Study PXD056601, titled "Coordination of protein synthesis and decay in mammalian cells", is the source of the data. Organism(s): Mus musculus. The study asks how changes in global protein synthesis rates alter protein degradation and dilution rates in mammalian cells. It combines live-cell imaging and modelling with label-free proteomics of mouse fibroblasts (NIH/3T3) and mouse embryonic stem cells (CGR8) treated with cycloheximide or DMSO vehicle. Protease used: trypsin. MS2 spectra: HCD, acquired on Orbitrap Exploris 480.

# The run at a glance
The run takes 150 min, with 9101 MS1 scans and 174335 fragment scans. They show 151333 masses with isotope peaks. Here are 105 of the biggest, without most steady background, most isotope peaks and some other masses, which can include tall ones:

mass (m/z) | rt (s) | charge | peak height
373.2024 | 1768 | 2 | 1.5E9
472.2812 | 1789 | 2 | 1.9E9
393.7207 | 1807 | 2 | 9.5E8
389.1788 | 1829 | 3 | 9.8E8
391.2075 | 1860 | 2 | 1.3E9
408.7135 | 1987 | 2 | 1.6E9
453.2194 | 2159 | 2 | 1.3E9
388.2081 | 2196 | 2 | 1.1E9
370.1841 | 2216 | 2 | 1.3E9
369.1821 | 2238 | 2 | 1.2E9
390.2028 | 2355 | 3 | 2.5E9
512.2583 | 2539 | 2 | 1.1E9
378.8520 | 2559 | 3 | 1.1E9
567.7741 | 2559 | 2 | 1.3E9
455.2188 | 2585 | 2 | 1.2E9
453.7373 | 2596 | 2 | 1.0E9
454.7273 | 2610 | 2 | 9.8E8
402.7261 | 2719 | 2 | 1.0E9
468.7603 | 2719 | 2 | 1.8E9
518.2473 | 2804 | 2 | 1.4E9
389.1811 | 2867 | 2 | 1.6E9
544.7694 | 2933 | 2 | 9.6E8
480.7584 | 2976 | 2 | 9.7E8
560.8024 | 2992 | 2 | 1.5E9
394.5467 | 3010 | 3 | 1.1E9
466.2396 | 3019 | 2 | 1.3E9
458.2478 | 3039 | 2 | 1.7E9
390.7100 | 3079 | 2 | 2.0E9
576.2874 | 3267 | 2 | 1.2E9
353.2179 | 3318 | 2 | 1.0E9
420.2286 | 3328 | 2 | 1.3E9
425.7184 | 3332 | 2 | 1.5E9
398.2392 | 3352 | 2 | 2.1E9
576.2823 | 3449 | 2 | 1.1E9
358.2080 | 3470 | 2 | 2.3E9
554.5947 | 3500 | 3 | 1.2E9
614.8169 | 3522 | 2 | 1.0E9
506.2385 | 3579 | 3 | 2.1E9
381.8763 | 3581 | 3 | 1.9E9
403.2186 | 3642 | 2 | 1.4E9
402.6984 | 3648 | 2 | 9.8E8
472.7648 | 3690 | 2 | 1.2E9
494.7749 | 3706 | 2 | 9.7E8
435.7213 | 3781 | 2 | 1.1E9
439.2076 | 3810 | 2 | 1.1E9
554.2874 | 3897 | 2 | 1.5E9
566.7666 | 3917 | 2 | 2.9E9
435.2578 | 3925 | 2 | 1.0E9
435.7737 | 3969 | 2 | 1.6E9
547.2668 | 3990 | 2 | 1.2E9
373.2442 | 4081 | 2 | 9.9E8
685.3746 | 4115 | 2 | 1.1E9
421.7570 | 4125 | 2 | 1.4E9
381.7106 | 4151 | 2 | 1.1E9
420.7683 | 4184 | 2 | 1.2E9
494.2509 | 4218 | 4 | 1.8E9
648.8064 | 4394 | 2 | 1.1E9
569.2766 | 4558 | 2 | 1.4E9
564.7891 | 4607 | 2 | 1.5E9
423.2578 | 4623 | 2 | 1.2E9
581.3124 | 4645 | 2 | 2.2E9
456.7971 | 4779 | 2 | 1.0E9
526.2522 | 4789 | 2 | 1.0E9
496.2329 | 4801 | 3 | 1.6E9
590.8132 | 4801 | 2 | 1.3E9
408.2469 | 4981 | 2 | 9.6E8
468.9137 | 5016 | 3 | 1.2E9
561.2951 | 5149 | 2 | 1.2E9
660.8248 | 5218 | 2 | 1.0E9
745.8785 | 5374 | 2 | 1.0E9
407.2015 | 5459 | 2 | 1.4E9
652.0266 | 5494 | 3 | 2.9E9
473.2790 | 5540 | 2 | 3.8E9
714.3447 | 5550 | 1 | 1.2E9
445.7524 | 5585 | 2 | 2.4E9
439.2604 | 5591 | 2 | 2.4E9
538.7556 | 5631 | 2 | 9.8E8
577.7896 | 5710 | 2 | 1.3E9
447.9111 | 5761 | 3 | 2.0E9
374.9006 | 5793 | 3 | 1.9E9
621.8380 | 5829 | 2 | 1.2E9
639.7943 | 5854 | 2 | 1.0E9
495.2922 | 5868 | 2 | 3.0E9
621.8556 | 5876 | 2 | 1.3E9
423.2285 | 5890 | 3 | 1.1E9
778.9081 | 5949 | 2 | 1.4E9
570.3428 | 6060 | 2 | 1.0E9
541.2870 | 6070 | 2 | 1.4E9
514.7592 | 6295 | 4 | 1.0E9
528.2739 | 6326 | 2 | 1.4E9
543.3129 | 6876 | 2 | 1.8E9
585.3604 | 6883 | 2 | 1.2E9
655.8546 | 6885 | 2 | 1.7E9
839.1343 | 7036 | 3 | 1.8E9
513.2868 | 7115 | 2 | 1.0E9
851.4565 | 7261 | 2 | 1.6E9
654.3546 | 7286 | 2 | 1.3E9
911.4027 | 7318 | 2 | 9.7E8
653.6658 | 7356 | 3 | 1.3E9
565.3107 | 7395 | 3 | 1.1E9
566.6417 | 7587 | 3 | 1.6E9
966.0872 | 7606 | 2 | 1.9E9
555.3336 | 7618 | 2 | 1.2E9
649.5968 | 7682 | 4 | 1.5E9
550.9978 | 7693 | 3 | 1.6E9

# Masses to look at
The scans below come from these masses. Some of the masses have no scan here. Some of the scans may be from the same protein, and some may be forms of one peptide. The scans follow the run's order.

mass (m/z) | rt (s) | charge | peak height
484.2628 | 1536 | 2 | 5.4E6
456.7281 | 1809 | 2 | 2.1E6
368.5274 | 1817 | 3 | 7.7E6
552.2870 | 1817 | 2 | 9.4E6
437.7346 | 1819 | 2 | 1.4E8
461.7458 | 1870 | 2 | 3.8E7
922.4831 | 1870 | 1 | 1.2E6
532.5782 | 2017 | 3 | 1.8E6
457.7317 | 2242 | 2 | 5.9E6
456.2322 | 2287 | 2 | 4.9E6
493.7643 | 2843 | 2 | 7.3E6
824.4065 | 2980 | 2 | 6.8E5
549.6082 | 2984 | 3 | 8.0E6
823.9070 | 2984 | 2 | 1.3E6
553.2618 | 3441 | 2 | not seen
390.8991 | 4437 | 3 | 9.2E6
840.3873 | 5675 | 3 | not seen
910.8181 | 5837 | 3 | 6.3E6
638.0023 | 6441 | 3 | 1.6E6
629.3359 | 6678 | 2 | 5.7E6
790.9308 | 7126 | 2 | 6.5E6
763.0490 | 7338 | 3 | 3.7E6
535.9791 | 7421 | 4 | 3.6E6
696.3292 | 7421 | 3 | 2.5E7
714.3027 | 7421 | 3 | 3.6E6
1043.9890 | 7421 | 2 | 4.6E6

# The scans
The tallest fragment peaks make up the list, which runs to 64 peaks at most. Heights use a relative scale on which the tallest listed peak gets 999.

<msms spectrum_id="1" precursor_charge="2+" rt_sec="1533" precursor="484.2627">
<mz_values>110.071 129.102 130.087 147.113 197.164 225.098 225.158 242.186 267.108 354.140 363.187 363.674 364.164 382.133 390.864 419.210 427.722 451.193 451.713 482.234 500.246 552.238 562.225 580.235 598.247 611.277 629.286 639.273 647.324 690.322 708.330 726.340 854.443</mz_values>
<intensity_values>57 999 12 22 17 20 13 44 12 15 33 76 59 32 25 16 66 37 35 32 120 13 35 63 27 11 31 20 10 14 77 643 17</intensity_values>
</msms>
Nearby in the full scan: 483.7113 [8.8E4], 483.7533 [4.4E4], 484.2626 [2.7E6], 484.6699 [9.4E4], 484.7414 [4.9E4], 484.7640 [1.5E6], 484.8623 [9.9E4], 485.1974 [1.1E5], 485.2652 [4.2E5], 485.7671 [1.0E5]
Ranking:
1. IKPEHSEK (confidence 0.99)
Labelled peaks:
y1-H2O	129.102
y6	726.340
y4	500.246
y6-H2O	708.330
y6(2+)	363.674
y7(2+)	427.722
internal PEHSE	580.235
internal PEH	364.164
H immonium	110.071
b2	242.186
internal PEHS	451.193
y3	363.187
y4-H2O	482.234
y5	629.286
y1	147.113
internal HS	225.098
y7	854.443
y7-NH3(2+)	419.210
internal EHS	354.140
b2-NH3	225.158
internal EH	267.108
y1-NH3	130.087
y5-H2O	611.277

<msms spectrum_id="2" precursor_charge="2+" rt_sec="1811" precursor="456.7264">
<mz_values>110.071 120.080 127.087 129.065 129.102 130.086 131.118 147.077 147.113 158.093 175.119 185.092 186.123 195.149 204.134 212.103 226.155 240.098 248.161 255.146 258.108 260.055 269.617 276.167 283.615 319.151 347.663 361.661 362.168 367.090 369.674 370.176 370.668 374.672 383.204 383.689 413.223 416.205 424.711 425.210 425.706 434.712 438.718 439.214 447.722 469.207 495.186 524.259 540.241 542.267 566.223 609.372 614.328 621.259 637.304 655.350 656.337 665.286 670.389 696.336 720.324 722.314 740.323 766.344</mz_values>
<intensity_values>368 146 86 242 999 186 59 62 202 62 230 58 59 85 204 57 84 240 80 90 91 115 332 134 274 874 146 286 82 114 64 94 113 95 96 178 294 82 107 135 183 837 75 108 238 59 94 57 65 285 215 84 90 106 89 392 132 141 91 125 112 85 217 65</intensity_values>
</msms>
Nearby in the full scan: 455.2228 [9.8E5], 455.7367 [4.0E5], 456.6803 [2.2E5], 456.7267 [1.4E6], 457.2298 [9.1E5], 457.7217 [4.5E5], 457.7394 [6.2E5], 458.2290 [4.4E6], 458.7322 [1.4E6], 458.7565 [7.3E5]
Ranking:
1. EQLEHTR (confidence 0.90)
Labelled peaks:
b5(2+)	319.151
y5	655.350
H immonium	110.071
y3	413.223
y4	542.267
b2-H2O	240.098
p-H2O(2+)	447.722
y1	175.119
y2	276.167
b6-H2O	720.324
y6-H2O(2+)	383.204
b2	258.108
b6(2+)	369.674
y1-NH3	158.093
y4-H2O	524.259

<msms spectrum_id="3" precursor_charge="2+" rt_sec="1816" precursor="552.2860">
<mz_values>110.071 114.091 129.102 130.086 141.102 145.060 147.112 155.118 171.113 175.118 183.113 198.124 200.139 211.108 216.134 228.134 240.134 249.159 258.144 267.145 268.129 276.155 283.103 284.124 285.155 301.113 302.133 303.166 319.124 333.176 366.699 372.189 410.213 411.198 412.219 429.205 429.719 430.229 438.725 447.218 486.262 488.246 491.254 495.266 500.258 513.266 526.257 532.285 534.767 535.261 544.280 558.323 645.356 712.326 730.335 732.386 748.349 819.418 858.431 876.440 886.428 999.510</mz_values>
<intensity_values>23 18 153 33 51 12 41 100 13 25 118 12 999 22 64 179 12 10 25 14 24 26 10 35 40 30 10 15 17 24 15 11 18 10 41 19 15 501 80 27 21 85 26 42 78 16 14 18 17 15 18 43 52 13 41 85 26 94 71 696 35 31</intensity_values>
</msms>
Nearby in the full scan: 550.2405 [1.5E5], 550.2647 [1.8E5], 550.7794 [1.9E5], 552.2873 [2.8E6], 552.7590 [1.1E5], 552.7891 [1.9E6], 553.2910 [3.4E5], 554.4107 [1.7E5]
Ranking:
1. NIGSSSKPGEK (confidence 0.99)
Labelled peaks:
a2	200.139
y9	876.440
y4	430.229
b2	228.134
y1-H2O	129.102
y8	819.418
y7	732.386
y9(2+)	438.725
y9-H2O	858.431
internal SK	216.134
y6	645.356
y5	558.323
y10(2+)	495.266
y1	147.112
y4-H2O	412.219
b3	285.155
internal PGE	284.124
y1-NH3	130.086
y2	276.155
y2-H2O	258.144
y3	333.176
b3-NH3	268.129
b2-NH3	211.108
y10-H2O(2+)	486.262
y8(2+)	410.213
internal GSSS	319.124
y9-H2O(2+)	429.719
y7(2+)	366.699
internal SSK	303.166
b3-H2O	267.145
internal IG	171.113
internal GS	145.060
internal SK-H2O	198.124
b4	372.189

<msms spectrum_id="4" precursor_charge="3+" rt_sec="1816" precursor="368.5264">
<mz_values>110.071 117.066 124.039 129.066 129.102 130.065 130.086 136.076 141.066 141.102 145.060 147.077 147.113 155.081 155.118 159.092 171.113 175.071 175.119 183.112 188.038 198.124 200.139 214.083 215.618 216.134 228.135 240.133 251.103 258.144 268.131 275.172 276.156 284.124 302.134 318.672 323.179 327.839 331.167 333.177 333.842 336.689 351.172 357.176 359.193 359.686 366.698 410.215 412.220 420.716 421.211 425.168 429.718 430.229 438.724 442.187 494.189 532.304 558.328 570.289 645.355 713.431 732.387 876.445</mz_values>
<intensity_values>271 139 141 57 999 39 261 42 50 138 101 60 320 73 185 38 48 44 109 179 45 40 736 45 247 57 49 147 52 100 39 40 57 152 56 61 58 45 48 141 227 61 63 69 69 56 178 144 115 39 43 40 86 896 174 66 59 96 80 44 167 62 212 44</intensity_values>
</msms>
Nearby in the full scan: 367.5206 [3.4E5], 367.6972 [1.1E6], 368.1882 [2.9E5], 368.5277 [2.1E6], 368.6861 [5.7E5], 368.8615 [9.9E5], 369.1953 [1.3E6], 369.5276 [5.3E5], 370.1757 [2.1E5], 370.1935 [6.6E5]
Same neutral mass as scan 3, at another charge and at about the same time. Recurring here: scan 3's y4, y5, y6, y7, y7(2+), y8(2+), y9 and y9(2+).
Ranking:
1. NIGSSSKPGEK (confidence 0.99)
Labelled peaks:
y1-H2O	129.102
y4	430.229
a2	200.139
y1	147.113
y1-NH3	130.086
y4(2+)	215.618
y7	732.387
y7(2+)	366.698
y9(2+)	438.724
y6	645.355
internal PGE	284.124
y8(2+)	410.215
y3	333.177
internal GS-CO	117.066
y4-H2O	412.220
internal GS	145.060
y2-H2O	258.144
y9-H2O(2+)	429.718
y5	558.328
internal PG	155.081
b5-NH3	442.187
internal SS-CO	147.077
y6(2+)	323.179
y2	276.156
internal SK	216.134
b2	228.135
internal IG	171.113
y9	876.445
internal SS	175.071
internal SK-H2O	198.124
b3-NH3	268.131

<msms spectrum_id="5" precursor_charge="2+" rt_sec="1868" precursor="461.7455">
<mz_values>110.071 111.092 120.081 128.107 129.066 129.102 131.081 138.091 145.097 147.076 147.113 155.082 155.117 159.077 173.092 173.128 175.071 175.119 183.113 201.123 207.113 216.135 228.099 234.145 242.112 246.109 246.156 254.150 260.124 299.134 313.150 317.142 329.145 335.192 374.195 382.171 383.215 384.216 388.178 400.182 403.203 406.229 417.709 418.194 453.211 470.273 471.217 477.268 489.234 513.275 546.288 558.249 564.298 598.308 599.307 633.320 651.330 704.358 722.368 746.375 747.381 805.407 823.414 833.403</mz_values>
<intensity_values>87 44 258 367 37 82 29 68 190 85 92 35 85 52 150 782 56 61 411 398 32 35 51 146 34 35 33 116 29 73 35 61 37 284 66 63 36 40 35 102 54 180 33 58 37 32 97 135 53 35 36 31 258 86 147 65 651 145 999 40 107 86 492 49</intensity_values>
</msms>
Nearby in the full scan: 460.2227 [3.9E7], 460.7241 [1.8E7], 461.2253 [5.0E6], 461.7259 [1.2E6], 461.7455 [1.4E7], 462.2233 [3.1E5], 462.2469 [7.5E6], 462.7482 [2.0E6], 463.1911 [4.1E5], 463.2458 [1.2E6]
Ranking:
1. VTASSAATSK (confidence 0.99)
Labelled peaks:
y8	722.368
a2	173.128
y7	651.330
y9	823.414
b2-H2O	183.113
b2	201.123
y3	335.192
y6	564.298
internal TA-CO	145.097
y4	406.229
internal TA	173.092
y2	234.145
y8-H2O	704.358
y5	477.268
b3-H2O	254.150
y1	147.113
y9-H2O	805.407
internal SS-CO	147.076
y1-H2O	129.102
y7-H2O	633.320
internal SS	175.071
y9-H2O(2+)	403.203
internal AS	159.077
internal ASS-H2O	228.099
y6-H2O	546.288
y2-H2O	216.135
internal TA-H2O	155.082
internal ASS	246.109
internal TAS-H2O	242.112
internal TAS	260.124
internal AS-CO	131.081

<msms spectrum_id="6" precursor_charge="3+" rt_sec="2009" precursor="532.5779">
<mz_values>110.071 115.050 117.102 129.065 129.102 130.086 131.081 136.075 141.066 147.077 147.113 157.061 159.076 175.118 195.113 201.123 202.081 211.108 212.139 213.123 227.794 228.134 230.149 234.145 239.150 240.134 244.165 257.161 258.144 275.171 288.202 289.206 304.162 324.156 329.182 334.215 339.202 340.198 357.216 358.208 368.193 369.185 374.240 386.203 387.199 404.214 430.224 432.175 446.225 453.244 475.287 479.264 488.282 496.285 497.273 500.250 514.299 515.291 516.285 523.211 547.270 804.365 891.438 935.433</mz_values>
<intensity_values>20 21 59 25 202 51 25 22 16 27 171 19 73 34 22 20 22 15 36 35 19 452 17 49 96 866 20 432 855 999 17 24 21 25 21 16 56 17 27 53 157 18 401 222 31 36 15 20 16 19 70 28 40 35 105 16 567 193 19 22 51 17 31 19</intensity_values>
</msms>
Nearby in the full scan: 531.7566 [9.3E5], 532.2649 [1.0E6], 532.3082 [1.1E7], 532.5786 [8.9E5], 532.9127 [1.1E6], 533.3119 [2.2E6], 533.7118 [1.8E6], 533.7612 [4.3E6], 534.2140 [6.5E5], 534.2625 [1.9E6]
Ranking:
1. SNEQM(ox)VSEKPSESK (confidence 0.90)
Labelled peaks:
y1-H2O	129.102
y1	147.113
y1-NH3	130.086
y5	547.270
y2	234.145
y8	891.438
b2	202.081
y6-H2O(2+)	329.182
y8(2+)	446.225

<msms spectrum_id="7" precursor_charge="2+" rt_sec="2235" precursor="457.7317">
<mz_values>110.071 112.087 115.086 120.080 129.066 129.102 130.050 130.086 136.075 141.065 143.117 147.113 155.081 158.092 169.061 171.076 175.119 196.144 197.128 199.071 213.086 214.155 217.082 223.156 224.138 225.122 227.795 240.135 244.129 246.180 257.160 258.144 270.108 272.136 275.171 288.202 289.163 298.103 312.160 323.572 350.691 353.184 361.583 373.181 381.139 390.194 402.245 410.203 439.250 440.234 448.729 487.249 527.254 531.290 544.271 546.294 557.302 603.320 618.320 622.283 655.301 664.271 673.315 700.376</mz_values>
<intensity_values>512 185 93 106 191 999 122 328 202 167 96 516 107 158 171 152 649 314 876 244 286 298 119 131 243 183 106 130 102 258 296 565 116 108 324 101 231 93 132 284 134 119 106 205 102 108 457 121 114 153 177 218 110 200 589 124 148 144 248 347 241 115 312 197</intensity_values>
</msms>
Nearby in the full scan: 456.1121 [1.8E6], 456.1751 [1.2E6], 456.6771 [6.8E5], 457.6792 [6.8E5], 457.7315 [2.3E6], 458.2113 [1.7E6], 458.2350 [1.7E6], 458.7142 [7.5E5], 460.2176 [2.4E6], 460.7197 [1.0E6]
Ranking:
1. QLEGPDQK (confidence 0.99)
Labelled peaks:
y1-H2O	129.102
y5	544.271
y2-NH3	258.144
y1	147.113
b6-H2O	622.283
y1-NH3	130.086
y2	275.171
y6	673.315
a2	214.155
y2-H2O	257.160
b2-H2O	224.138
y6-H2O	655.301
y4	487.249
b2-NH3	225.122
p-H2O(2+)	448.729
b4-H2O	410.203
b3-H2O	353.184
internal GPD	270.108
y3	390.194
y4(2+)	244.129

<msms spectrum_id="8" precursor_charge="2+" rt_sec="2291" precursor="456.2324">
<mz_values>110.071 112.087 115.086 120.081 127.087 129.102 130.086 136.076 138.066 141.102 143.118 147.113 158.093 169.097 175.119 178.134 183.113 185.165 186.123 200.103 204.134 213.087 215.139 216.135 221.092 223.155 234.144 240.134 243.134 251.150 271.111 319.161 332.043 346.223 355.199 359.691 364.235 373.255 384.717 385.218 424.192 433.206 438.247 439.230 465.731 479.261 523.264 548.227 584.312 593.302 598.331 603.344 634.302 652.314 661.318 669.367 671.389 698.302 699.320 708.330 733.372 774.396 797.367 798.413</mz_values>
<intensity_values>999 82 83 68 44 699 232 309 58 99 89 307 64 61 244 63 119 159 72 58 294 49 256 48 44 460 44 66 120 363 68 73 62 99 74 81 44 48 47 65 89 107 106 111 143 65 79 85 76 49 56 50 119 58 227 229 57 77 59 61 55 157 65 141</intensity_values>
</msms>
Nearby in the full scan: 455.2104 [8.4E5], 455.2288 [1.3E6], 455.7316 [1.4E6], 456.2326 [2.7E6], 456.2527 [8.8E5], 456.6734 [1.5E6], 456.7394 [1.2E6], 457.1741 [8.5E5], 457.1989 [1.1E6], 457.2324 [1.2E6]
Ranking:
1. HLLDNDGK (confidence 0.99)
Labelled peaks:
H immonium	110.071
y1-H2O	129.102
a2	223.155
b2	251.150
y1	147.113
y2	204.134
y1-NH3	130.086
y6	661.318
y7	774.396
y4	433.206
b3-H2O	346.223
y5	548.227
y3	319.161
y2-H2O	186.123
b4(2+)	240.134
b4	479.261
b6	708.330
b5	593.302
b3	364.235

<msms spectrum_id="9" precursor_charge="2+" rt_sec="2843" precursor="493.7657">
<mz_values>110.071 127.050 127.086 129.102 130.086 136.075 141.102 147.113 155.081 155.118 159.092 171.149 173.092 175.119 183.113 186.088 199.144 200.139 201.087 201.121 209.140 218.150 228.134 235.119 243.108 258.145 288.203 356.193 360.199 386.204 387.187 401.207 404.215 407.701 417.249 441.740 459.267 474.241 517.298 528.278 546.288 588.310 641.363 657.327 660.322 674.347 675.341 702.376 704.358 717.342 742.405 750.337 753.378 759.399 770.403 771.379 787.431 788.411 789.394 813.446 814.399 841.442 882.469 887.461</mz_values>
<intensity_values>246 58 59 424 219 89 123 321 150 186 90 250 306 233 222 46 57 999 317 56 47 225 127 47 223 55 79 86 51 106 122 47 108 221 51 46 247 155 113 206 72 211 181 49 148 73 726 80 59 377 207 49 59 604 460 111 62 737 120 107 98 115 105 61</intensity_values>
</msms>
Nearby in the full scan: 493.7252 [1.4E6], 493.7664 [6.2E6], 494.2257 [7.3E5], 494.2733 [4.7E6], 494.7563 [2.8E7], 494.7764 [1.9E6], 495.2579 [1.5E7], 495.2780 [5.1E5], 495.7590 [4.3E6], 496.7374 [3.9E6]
Ranking:
1. NIGGQIQEK (confidence 0.99)
Labelled peaks:
a2	200.139
y7	759.399
y1-H2O	129.102
y1	147.113
internal GGQ	243.108
y1-NH3	130.086
b2	228.134
y3-NH3	387.187
y4	517.298
y3	404.215
y3-H2O	386.204
internal IGGQ	356.193
y6	702.376
y2-H2O	258.145
Probable second peptide in the scan: GDPGWNGQR, 2+, precursor 493.73. Ions: y1 175.119, y3 360.199, y4 474.241, y5 660.322, y6 717.342, y7 814.399

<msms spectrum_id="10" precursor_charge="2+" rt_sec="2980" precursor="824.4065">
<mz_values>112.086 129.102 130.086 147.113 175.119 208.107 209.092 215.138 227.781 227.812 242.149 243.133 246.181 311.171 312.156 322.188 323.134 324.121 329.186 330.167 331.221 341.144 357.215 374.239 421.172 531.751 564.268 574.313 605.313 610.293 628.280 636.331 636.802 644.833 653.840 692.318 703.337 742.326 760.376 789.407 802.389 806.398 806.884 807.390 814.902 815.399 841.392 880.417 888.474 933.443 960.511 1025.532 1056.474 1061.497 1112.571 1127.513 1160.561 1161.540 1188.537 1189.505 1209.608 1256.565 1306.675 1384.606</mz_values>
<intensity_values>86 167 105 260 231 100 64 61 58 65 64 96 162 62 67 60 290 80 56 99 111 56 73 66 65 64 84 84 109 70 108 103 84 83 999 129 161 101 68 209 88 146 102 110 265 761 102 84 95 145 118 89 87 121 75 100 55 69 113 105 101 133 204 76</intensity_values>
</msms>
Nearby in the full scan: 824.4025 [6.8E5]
Ranking:
1. QPDPPSHVSQAEQVK picked at isotope +1 (confidence 0.99)
Labelled peaks:
y12(2+)	653.840
p-NH3(2+)	815.399
b3-H2O	323.134
p-H2O(2+)	814.902
y1	147.113
y7	789.407
y12	1306.675
y1-H2O	129.102
y2	246.181
b12-NH3	1256.565
b13-H2O(2+)	692.318
y11(2+)	605.313
b12-H2O(2+)	628.280
y1-NH3	130.086
y11	1209.608
b11-NH3	1127.513
b2-H2O	208.107
y8	888.474
y9	1025.532
b10-NH3	1056.474
y5	574.313
y12-H2O(2+)	644.833
b3-NH3	324.121
b13-NH3	1384.606
y10	1112.571
y3-NH3	357.215
y3	374.239
b4-NH3	421.172
b2-NH3	209.092
b3	341.144

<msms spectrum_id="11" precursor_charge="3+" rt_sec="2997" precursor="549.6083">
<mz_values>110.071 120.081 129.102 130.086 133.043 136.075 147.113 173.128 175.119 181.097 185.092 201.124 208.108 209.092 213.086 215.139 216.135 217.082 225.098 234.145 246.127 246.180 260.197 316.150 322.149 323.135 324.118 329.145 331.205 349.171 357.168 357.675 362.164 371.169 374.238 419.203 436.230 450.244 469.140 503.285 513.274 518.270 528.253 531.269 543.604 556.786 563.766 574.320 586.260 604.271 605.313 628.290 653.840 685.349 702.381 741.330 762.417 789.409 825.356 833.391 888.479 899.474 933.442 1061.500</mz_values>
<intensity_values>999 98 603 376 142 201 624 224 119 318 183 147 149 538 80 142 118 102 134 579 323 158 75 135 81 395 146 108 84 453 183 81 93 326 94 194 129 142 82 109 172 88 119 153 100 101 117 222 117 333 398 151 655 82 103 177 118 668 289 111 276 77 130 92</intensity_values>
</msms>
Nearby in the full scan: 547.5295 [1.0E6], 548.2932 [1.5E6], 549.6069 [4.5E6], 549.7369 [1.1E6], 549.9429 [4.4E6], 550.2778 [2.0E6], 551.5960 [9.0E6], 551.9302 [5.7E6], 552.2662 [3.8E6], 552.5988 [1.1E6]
Ranking:
1. QPDPPSHVSQAEQVK (confidence 0.99)
Labelled peaks:
H immonium	110.071
y7	789.409
y12(2+)	653.840
y1	147.113
y1-H2O	129.102
b2-NH3	209.092
y11(2+)	605.313
b3-H2O	323.135
y1-NH3	130.086
b6-H2O	604.271
b7-H2O(2+)	371.169
y8	888.479
y5	574.320
internal PPSH	419.203
internal PS	185.092
b7-H2O	741.330
y9(2+)	513.274
y2	246.180
b12-H2O(2+)	628.290
b2-H2O	208.108
b3-NH3	324.118
internal SH	225.098
y8-NH3(2+)	436.230
b10-H2O(2+)	528.253
b11-H2O(2+)	563.766
y4	503.285
internal QAE	329.145
y6	702.381
y10(2+)	556.786
p-H2O(3+)	543.604
y3	374.238
internal PPSHV	518.270
y6-NH3	685.349
internal PSH	322.149
internal PD	213.086

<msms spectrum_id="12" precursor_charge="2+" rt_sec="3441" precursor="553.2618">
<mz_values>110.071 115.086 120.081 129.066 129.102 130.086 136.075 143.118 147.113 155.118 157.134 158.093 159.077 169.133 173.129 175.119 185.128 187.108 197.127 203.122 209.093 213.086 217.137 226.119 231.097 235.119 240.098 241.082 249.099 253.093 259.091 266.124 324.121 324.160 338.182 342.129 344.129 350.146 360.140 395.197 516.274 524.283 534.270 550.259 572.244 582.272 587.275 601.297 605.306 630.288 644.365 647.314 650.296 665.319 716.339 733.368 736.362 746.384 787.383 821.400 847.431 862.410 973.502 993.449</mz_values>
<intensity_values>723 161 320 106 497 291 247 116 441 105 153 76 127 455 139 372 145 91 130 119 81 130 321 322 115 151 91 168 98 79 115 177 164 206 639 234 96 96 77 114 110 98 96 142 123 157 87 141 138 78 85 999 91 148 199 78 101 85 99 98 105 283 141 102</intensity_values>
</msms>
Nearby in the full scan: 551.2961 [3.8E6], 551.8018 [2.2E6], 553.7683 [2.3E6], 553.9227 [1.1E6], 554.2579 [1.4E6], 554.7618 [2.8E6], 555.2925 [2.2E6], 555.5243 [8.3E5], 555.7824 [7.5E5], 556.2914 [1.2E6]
Ranking:
1. EETVPPDYR (confidence 0.99)
Labelled peaks:
y5	647.314
y2	338.182
y1	175.119
Y immonium	136.075
b3-H2O	342.129
y5(2+)	324.160
b2-H2O	241.082
y4	550.259
a2	231.097
b2	259.091
y7	847.431
y6	746.384
y5-NH3	630.288
b3	360.140
y1-NH3	158.093

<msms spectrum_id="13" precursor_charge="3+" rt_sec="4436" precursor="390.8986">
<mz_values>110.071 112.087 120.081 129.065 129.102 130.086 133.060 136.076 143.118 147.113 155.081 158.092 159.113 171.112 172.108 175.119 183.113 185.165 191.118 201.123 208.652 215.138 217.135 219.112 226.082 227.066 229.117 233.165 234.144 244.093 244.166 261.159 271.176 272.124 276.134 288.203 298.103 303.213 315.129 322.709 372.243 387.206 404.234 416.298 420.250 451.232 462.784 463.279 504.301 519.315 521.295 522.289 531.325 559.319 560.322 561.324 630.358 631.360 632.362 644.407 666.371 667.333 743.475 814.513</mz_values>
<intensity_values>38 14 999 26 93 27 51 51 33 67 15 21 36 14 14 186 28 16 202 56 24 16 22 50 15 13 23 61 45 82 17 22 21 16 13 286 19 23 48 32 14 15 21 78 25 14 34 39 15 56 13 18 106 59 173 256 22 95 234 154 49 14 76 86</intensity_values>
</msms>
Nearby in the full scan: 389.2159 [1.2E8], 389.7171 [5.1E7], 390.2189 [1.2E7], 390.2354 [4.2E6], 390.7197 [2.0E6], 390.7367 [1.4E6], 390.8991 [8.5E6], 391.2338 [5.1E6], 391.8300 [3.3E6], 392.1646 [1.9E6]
Ranking:
1. LDQAVLDLKR (confidence 0.99)
Labelled peaks:
y1	175.119
y5	644.407
y4	531.325
y7	814.513
y3	416.298
y6	743.475
a2	201.123
internal DQA	315.129
y8-NH3(2+)	463.279
y8-H2O(2+)	462.784
y5(2+)	322.709
y3(2+)	208.652
b2	229.117
y2	303.213
y1-NH3	158.092
y6(2+)	372.243
R-NH3 immonium	112.087

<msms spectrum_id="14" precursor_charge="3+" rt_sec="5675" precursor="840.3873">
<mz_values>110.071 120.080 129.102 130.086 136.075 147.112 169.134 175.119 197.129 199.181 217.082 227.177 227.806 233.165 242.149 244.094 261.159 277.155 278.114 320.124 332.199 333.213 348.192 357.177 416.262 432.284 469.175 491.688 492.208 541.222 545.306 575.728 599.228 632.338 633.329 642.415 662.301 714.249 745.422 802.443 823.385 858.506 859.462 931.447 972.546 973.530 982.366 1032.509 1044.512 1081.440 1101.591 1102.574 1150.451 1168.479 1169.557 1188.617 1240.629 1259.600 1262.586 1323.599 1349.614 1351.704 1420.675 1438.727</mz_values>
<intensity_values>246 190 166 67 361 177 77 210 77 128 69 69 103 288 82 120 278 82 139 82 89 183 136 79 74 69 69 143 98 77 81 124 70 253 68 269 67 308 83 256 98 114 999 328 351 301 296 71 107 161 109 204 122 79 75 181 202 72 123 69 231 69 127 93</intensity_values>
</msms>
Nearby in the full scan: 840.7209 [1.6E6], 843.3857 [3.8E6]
Ranking:
1. NMSHEDPGNVSYSEIGGLSEQIR (confidence 0.99)
Labelled peaks:
y8	859.462
Y immonium	136.075
y9	972.546
b6	714.249
b9	982.366
y7	802.443
y5	632.338
H immonium	110.071
y1	175.119
y11	1188.617
b10	1081.440
b9(2+)	491.688
b11-H2O(2+)	575.728
b11-H2O	1150.451
y10	1101.591
y13	1438.727
y6	745.422
internal QI	242.149
y4	545.306
b11	1168.479
internal EIGG	357.177
b10(2+)	541.222
y3	416.262
b5	599.228
y12	1351.704
internal SE	217.082

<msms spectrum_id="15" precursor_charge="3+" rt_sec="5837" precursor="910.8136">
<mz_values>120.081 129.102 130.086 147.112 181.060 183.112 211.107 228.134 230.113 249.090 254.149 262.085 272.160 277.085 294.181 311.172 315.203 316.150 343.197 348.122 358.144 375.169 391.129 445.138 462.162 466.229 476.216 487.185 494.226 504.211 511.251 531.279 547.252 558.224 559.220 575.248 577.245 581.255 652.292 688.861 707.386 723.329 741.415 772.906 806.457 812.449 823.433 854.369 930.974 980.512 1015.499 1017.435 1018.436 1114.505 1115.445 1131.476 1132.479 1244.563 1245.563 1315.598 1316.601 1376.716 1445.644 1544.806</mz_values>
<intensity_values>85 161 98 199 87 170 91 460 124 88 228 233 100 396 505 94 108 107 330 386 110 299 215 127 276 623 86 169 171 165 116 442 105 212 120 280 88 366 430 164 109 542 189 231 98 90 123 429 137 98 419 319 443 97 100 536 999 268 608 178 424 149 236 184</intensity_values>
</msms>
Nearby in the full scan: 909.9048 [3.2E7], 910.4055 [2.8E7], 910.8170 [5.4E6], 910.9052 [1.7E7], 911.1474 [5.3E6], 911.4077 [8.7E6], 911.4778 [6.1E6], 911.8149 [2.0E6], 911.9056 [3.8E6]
Ranking:
1. LSAAISEVVSQTPAPSTHAAAPLPGTEK (confidence 0.90)
Labelled peaks:
y5	531.279
b4	343.197
y16(2+)	772.906
b3-H2O	254.149
y1	147.112
y7	741.415
y16	1544.806
b2-H2O	183.112
y14(2+)	688.861
y1-H2O	129.102
y14	1376.716
y19(2+)	930.974
y17(2+)	823.433
a4	315.203
b3	272.160
y20(2+)	980.512
y1-NH3	130.086
y8	812.449
Probable second peptide in the scan: LNM(ox)EAINYMAADGDFK, 2+, precursor 909.91. Ions: b2 228.134, y2 294.181, b3 375.169, y4 466.229, b4 504.211, b5 575.248, y5 581.255, y6 652.292, y7 723.329, y8 854.369, y9 1017.435, y10 1131.476, y11 1244.563, y12 1315.598

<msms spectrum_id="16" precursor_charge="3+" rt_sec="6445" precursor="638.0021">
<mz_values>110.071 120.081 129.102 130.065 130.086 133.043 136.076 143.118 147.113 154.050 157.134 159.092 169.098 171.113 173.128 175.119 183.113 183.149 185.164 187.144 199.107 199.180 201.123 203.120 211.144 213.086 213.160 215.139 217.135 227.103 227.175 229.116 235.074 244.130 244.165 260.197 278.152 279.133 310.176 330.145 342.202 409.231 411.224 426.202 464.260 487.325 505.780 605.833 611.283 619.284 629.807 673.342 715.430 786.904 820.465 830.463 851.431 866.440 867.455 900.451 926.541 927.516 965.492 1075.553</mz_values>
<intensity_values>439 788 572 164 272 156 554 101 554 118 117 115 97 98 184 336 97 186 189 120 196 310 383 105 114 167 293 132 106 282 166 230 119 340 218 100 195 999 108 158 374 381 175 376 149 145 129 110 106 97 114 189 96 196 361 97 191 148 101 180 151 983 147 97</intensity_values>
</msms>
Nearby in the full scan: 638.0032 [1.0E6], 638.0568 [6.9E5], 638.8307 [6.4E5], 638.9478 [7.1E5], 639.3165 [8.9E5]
Ranking:
1. LPELNPAERDDLASIMK (confidence 0.90)
Labelled peaks:
y1-H2O	129.102
y1	147.113
y1-NH3	130.086
y14(2+)	786.904
y2	278.152
y15(2+)	851.431
y12(2+)	673.342
a2	183.149
b2	211.144

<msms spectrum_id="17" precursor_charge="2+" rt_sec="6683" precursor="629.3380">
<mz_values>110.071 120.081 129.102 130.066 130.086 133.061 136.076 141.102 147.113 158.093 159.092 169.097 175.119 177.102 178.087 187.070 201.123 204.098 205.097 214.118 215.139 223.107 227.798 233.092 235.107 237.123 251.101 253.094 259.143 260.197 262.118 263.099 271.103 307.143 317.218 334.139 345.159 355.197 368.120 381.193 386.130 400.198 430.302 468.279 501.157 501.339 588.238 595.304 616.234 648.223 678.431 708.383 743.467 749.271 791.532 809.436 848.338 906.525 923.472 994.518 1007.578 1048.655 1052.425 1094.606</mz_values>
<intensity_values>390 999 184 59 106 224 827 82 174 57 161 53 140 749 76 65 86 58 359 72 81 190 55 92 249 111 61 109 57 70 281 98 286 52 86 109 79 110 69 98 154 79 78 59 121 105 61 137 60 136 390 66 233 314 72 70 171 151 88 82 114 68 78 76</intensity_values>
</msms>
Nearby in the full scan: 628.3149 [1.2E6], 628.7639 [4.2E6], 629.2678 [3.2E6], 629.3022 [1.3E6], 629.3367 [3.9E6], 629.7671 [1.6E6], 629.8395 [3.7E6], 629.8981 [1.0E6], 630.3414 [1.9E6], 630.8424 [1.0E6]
Ranking:
1. YSTYLEALGIK (confidence 0.99)
Labelled peaks:
Y immonium	136.076
y7	743.467
a2	223.107
y1-H2O	129.102
y1	147.113
y8	906.525
y9	1007.578
b3-H2O	334.139
y1-NH3	130.086
y5	501.339
b2-H2O	233.092
y3	317.218
y4	430.302
y10	1094.606
y2	260.197
b2	251.101

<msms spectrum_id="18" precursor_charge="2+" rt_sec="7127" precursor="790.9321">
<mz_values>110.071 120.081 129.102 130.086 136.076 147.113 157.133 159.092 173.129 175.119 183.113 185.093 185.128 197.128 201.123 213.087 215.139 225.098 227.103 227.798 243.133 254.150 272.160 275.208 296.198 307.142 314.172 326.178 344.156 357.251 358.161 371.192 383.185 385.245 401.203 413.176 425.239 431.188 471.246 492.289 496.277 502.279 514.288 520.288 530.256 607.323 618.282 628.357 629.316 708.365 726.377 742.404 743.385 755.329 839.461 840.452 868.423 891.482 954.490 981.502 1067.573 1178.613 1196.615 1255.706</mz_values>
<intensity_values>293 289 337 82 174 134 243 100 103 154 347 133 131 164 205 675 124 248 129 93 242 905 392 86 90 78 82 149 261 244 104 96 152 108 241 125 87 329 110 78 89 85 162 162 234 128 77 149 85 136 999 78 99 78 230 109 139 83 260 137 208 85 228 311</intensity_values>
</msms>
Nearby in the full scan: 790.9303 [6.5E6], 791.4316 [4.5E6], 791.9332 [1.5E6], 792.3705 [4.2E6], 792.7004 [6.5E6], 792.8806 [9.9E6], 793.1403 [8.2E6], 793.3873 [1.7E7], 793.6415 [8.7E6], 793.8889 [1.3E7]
Ranking:
1. LSAIEIDIPVVSHST (confidence 0.99)
Labelled peaks:
y7	726.377
b3-H2O	254.150
b3	272.160
b2-H2O	183.113
y4	431.188
H immonium	110.071
y3	344.156
y9	954.490
internal SH	225.098
a4	357.251
internal AI-CO	157.133
internal IE	243.133
internal SAIE	401.203
y5	530.256
y8	839.461
y11	1196.615
y10	1067.573
b2	201.123
internal PV	197.128
internal PVVSH	520.288
b5	514.288
y7-H2O	708.365
internal AI	185.128
internal PVVSHS	607.323
y4-H2O	413.176
internal IE-CO	215.139
internal IEID	471.246
b4	385.245
internal EID	358.161
a2	173.129
internal PVV	296.198
b5-H2O	496.277
internal DIPV	425.239
y11-H2O	1178.613
internal AIE	314.172
b7	742.404

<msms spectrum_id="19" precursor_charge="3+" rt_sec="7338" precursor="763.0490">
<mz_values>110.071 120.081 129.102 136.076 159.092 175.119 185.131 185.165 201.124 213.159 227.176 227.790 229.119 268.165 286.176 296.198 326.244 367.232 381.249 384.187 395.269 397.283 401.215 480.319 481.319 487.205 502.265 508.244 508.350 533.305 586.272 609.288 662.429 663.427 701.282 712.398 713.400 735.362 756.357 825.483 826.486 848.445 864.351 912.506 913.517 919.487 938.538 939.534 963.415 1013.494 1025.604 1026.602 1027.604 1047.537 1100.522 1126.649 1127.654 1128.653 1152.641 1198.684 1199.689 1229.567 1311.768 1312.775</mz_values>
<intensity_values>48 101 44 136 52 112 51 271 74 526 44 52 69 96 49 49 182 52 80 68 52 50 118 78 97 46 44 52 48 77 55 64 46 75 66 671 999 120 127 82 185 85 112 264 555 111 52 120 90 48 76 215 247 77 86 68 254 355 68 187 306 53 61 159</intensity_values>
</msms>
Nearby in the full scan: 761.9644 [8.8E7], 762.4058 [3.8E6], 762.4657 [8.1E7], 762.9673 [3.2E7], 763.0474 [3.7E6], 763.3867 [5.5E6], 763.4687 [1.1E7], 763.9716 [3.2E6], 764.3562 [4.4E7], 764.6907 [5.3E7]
Ranking:
1. VEEEVINDQALQALSDSLGTR (confidence 0.90)
Labelled peaks:
y7	735.362
y1	175.119
y9	919.487
y8	848.445
y10	1047.537
y5	533.305
a2	201.124
b2	229.119
b5	586.272
b4	487.205
Probable second peptide in the scan: VLLATLSIPITPER, 2+, precursor 761.96. Ions: b2 213.159, b3 326.244, b4 397.283, y3 401.215, y4 502.265, y6 712.398, y7 825.483, y9 1025.604, y10 1126.649

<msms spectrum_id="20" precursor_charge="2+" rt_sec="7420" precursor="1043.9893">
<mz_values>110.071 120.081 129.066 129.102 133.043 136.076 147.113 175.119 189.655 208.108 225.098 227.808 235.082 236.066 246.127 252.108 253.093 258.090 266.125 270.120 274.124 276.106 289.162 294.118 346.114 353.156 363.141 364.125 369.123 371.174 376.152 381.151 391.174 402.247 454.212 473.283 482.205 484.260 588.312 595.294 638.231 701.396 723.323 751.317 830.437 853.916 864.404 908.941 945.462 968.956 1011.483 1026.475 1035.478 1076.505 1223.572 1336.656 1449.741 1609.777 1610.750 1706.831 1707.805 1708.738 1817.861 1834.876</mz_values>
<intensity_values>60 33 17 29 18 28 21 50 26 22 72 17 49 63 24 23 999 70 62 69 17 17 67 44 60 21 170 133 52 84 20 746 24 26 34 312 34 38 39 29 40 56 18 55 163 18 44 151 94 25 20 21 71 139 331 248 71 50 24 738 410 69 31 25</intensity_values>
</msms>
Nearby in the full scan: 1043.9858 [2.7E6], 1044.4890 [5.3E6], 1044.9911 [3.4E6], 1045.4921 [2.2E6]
Ranking:
1. DHQPC(cam)IIFMDEIDAIGGR (confidence 0.99)
Labelled peaks:
b2	253.093
b3	381.151
y15	1706.831
y11	1223.572
y5	473.283
y12	1336.656
b3-H2O	363.141
y8	830.437
y16-H2O(2+)	908.941
y10	1076.505
b3-NH3	364.125
y9	945.462
internal PC(cam)I	371.174
a2	225.098
y13	1449.741
p-NH3(2+)	1035.478
internal PC(cam)	258.090
y3	289.162
internal HQ	266.125
H immonium	110.071
y7	701.396
b6	751.317
y14	1609.777
y1	175.119
b2-H2O	235.082
b7	864.404
b5	638.231
y6	588.312
internal PC(cam)II	484.260
F immonium	120.081
y16-NH3	1817.861
y4	402.247
y16	1834.876
internal C(cam)I-CO	246.127
a3	353.156
y15(2+)	853.916
C(cam) immonium	133.043
a6	723.323
internal C(cam)I	274.124

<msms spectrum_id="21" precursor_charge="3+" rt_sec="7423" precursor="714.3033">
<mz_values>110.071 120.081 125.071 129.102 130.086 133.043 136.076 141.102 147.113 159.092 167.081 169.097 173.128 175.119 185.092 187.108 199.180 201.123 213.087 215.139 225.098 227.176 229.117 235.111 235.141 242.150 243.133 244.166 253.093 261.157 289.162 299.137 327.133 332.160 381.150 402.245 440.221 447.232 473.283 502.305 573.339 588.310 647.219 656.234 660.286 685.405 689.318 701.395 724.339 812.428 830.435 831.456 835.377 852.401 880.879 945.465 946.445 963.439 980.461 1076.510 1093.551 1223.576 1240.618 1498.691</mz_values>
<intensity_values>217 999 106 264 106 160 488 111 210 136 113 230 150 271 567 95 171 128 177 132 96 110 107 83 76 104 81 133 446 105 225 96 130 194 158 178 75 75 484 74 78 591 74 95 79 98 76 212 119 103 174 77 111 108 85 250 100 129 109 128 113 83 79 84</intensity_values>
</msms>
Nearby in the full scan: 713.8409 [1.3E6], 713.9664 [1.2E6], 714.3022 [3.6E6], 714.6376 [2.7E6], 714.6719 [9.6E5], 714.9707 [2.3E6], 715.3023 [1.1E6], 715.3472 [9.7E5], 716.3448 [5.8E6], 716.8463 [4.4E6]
Compared with scan 20, this peptide measures about 53.92 Da heavier. The peaks in common include that scan's b3, y1, y3, y4, y5, y6, y7 and y8. Moved by the same mass, divided by the ion's charge: that scan's y15(2+) to 880.879.
Ranking:
1. DHQPC(cam)IIFM(ox)DEIDAIGGR with a calcium ion in place of two protons (+37.947 Da) (unlocalised) (confidence 0.85)
Labelled peaks:
F immonium	120.081
y6	588.310
y5	473.283
b2	253.093
y1	175.119
y3	289.162
H immonium	110.071
y7	701.395
y4	402.245
y8	830.435
C(cam) immonium	133.043
b3	381.150
internal AIG	242.150
y8-H2O	812.428
a2	225.098
y15(2+)	880.879

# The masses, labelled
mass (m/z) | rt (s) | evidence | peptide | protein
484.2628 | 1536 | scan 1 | IKPEHSEK | Cast
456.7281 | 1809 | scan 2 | EQLEHTR | Chd1 (or a close relative)
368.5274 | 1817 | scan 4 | NIGSSSKPGEK | Cast
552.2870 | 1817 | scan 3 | NIGSSSKPGEK | Cast
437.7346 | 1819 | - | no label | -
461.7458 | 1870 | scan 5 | VTASSAATSK | Cast
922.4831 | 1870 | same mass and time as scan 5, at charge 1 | VTASSAATSK | Cast
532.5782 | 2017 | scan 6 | SNEQM(ox)VSEKPSESK | Cast
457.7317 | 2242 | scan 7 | QLEGPDQK | Cast
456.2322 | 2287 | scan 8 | HLLDNDGK | Cast
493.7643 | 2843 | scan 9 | NIGGQIQEK | Unc45a
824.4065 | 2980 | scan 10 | QPDPPSHVSQAEQVK picked at isotope +1 | Cast
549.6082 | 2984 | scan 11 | QPDPPSHVSQAEQVK | Cast
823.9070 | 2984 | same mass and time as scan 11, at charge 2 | QPDPPSHVSQAEQVK | Cast
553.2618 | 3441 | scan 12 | EETVPPDYR | Cast
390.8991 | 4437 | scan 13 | LDQAVLDLKR | Unc45a
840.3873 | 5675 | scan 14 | NMSHEDPGNVSYSEIGGLSEQIR | Psmc6
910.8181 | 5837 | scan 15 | LSAAISEVVSQTPAPSTHAAAPLPGTEK | a variant or close relative of Cast
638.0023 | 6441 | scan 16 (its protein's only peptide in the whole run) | LPELNPAERDDLASIMK | Galt (rests on one peptide)
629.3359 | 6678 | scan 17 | YSTYLEALGIK | Cast
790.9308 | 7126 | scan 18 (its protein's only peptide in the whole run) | LSAIEIDIPVVSHST | Cldn12 (rests on one peptide)
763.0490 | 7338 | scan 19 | VEEEVINDQALQALSDSLGTR | Cast
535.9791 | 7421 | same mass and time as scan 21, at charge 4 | DHQPC(cam)IIFM(ox)DEIDAIGGR and a calcium ion in place of two protons (+37.947 Da), position not fixed by the fragments | Psmc6
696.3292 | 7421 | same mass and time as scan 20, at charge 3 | DHQPC(cam)IIFMDEIDAIGGR | Psmc6
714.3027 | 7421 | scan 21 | DHQPC(cam)IIFM(ox)DEIDAIGGR + a calcium ion in place of two protons (+37.947 Da) (site open) | Psmc6
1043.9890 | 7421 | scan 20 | DHQPC(cam)IIFMDEIDAIGGR | Psmc6

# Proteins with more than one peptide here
- Scans 1, 3, 4, 5, 6, 7, 8, 10, 11, 12, 15, 17 and 19: 11 peptides of Calpastatin (Cast, P51125) or of its close relatives.
- Scans 9 and 13: 2 peptides of Protein unc-45 homolog A (Unc45a, Q99KD5). These scans cover residues 108-117 and 134-142 of its 944 residues.
- Scans 14, 20 and 21: 2 peptides of 26S proteasome regulatory subunit 10B (Psmc6, P62334). These scans cover residues 121-143 and 224-241 of its 389 residues.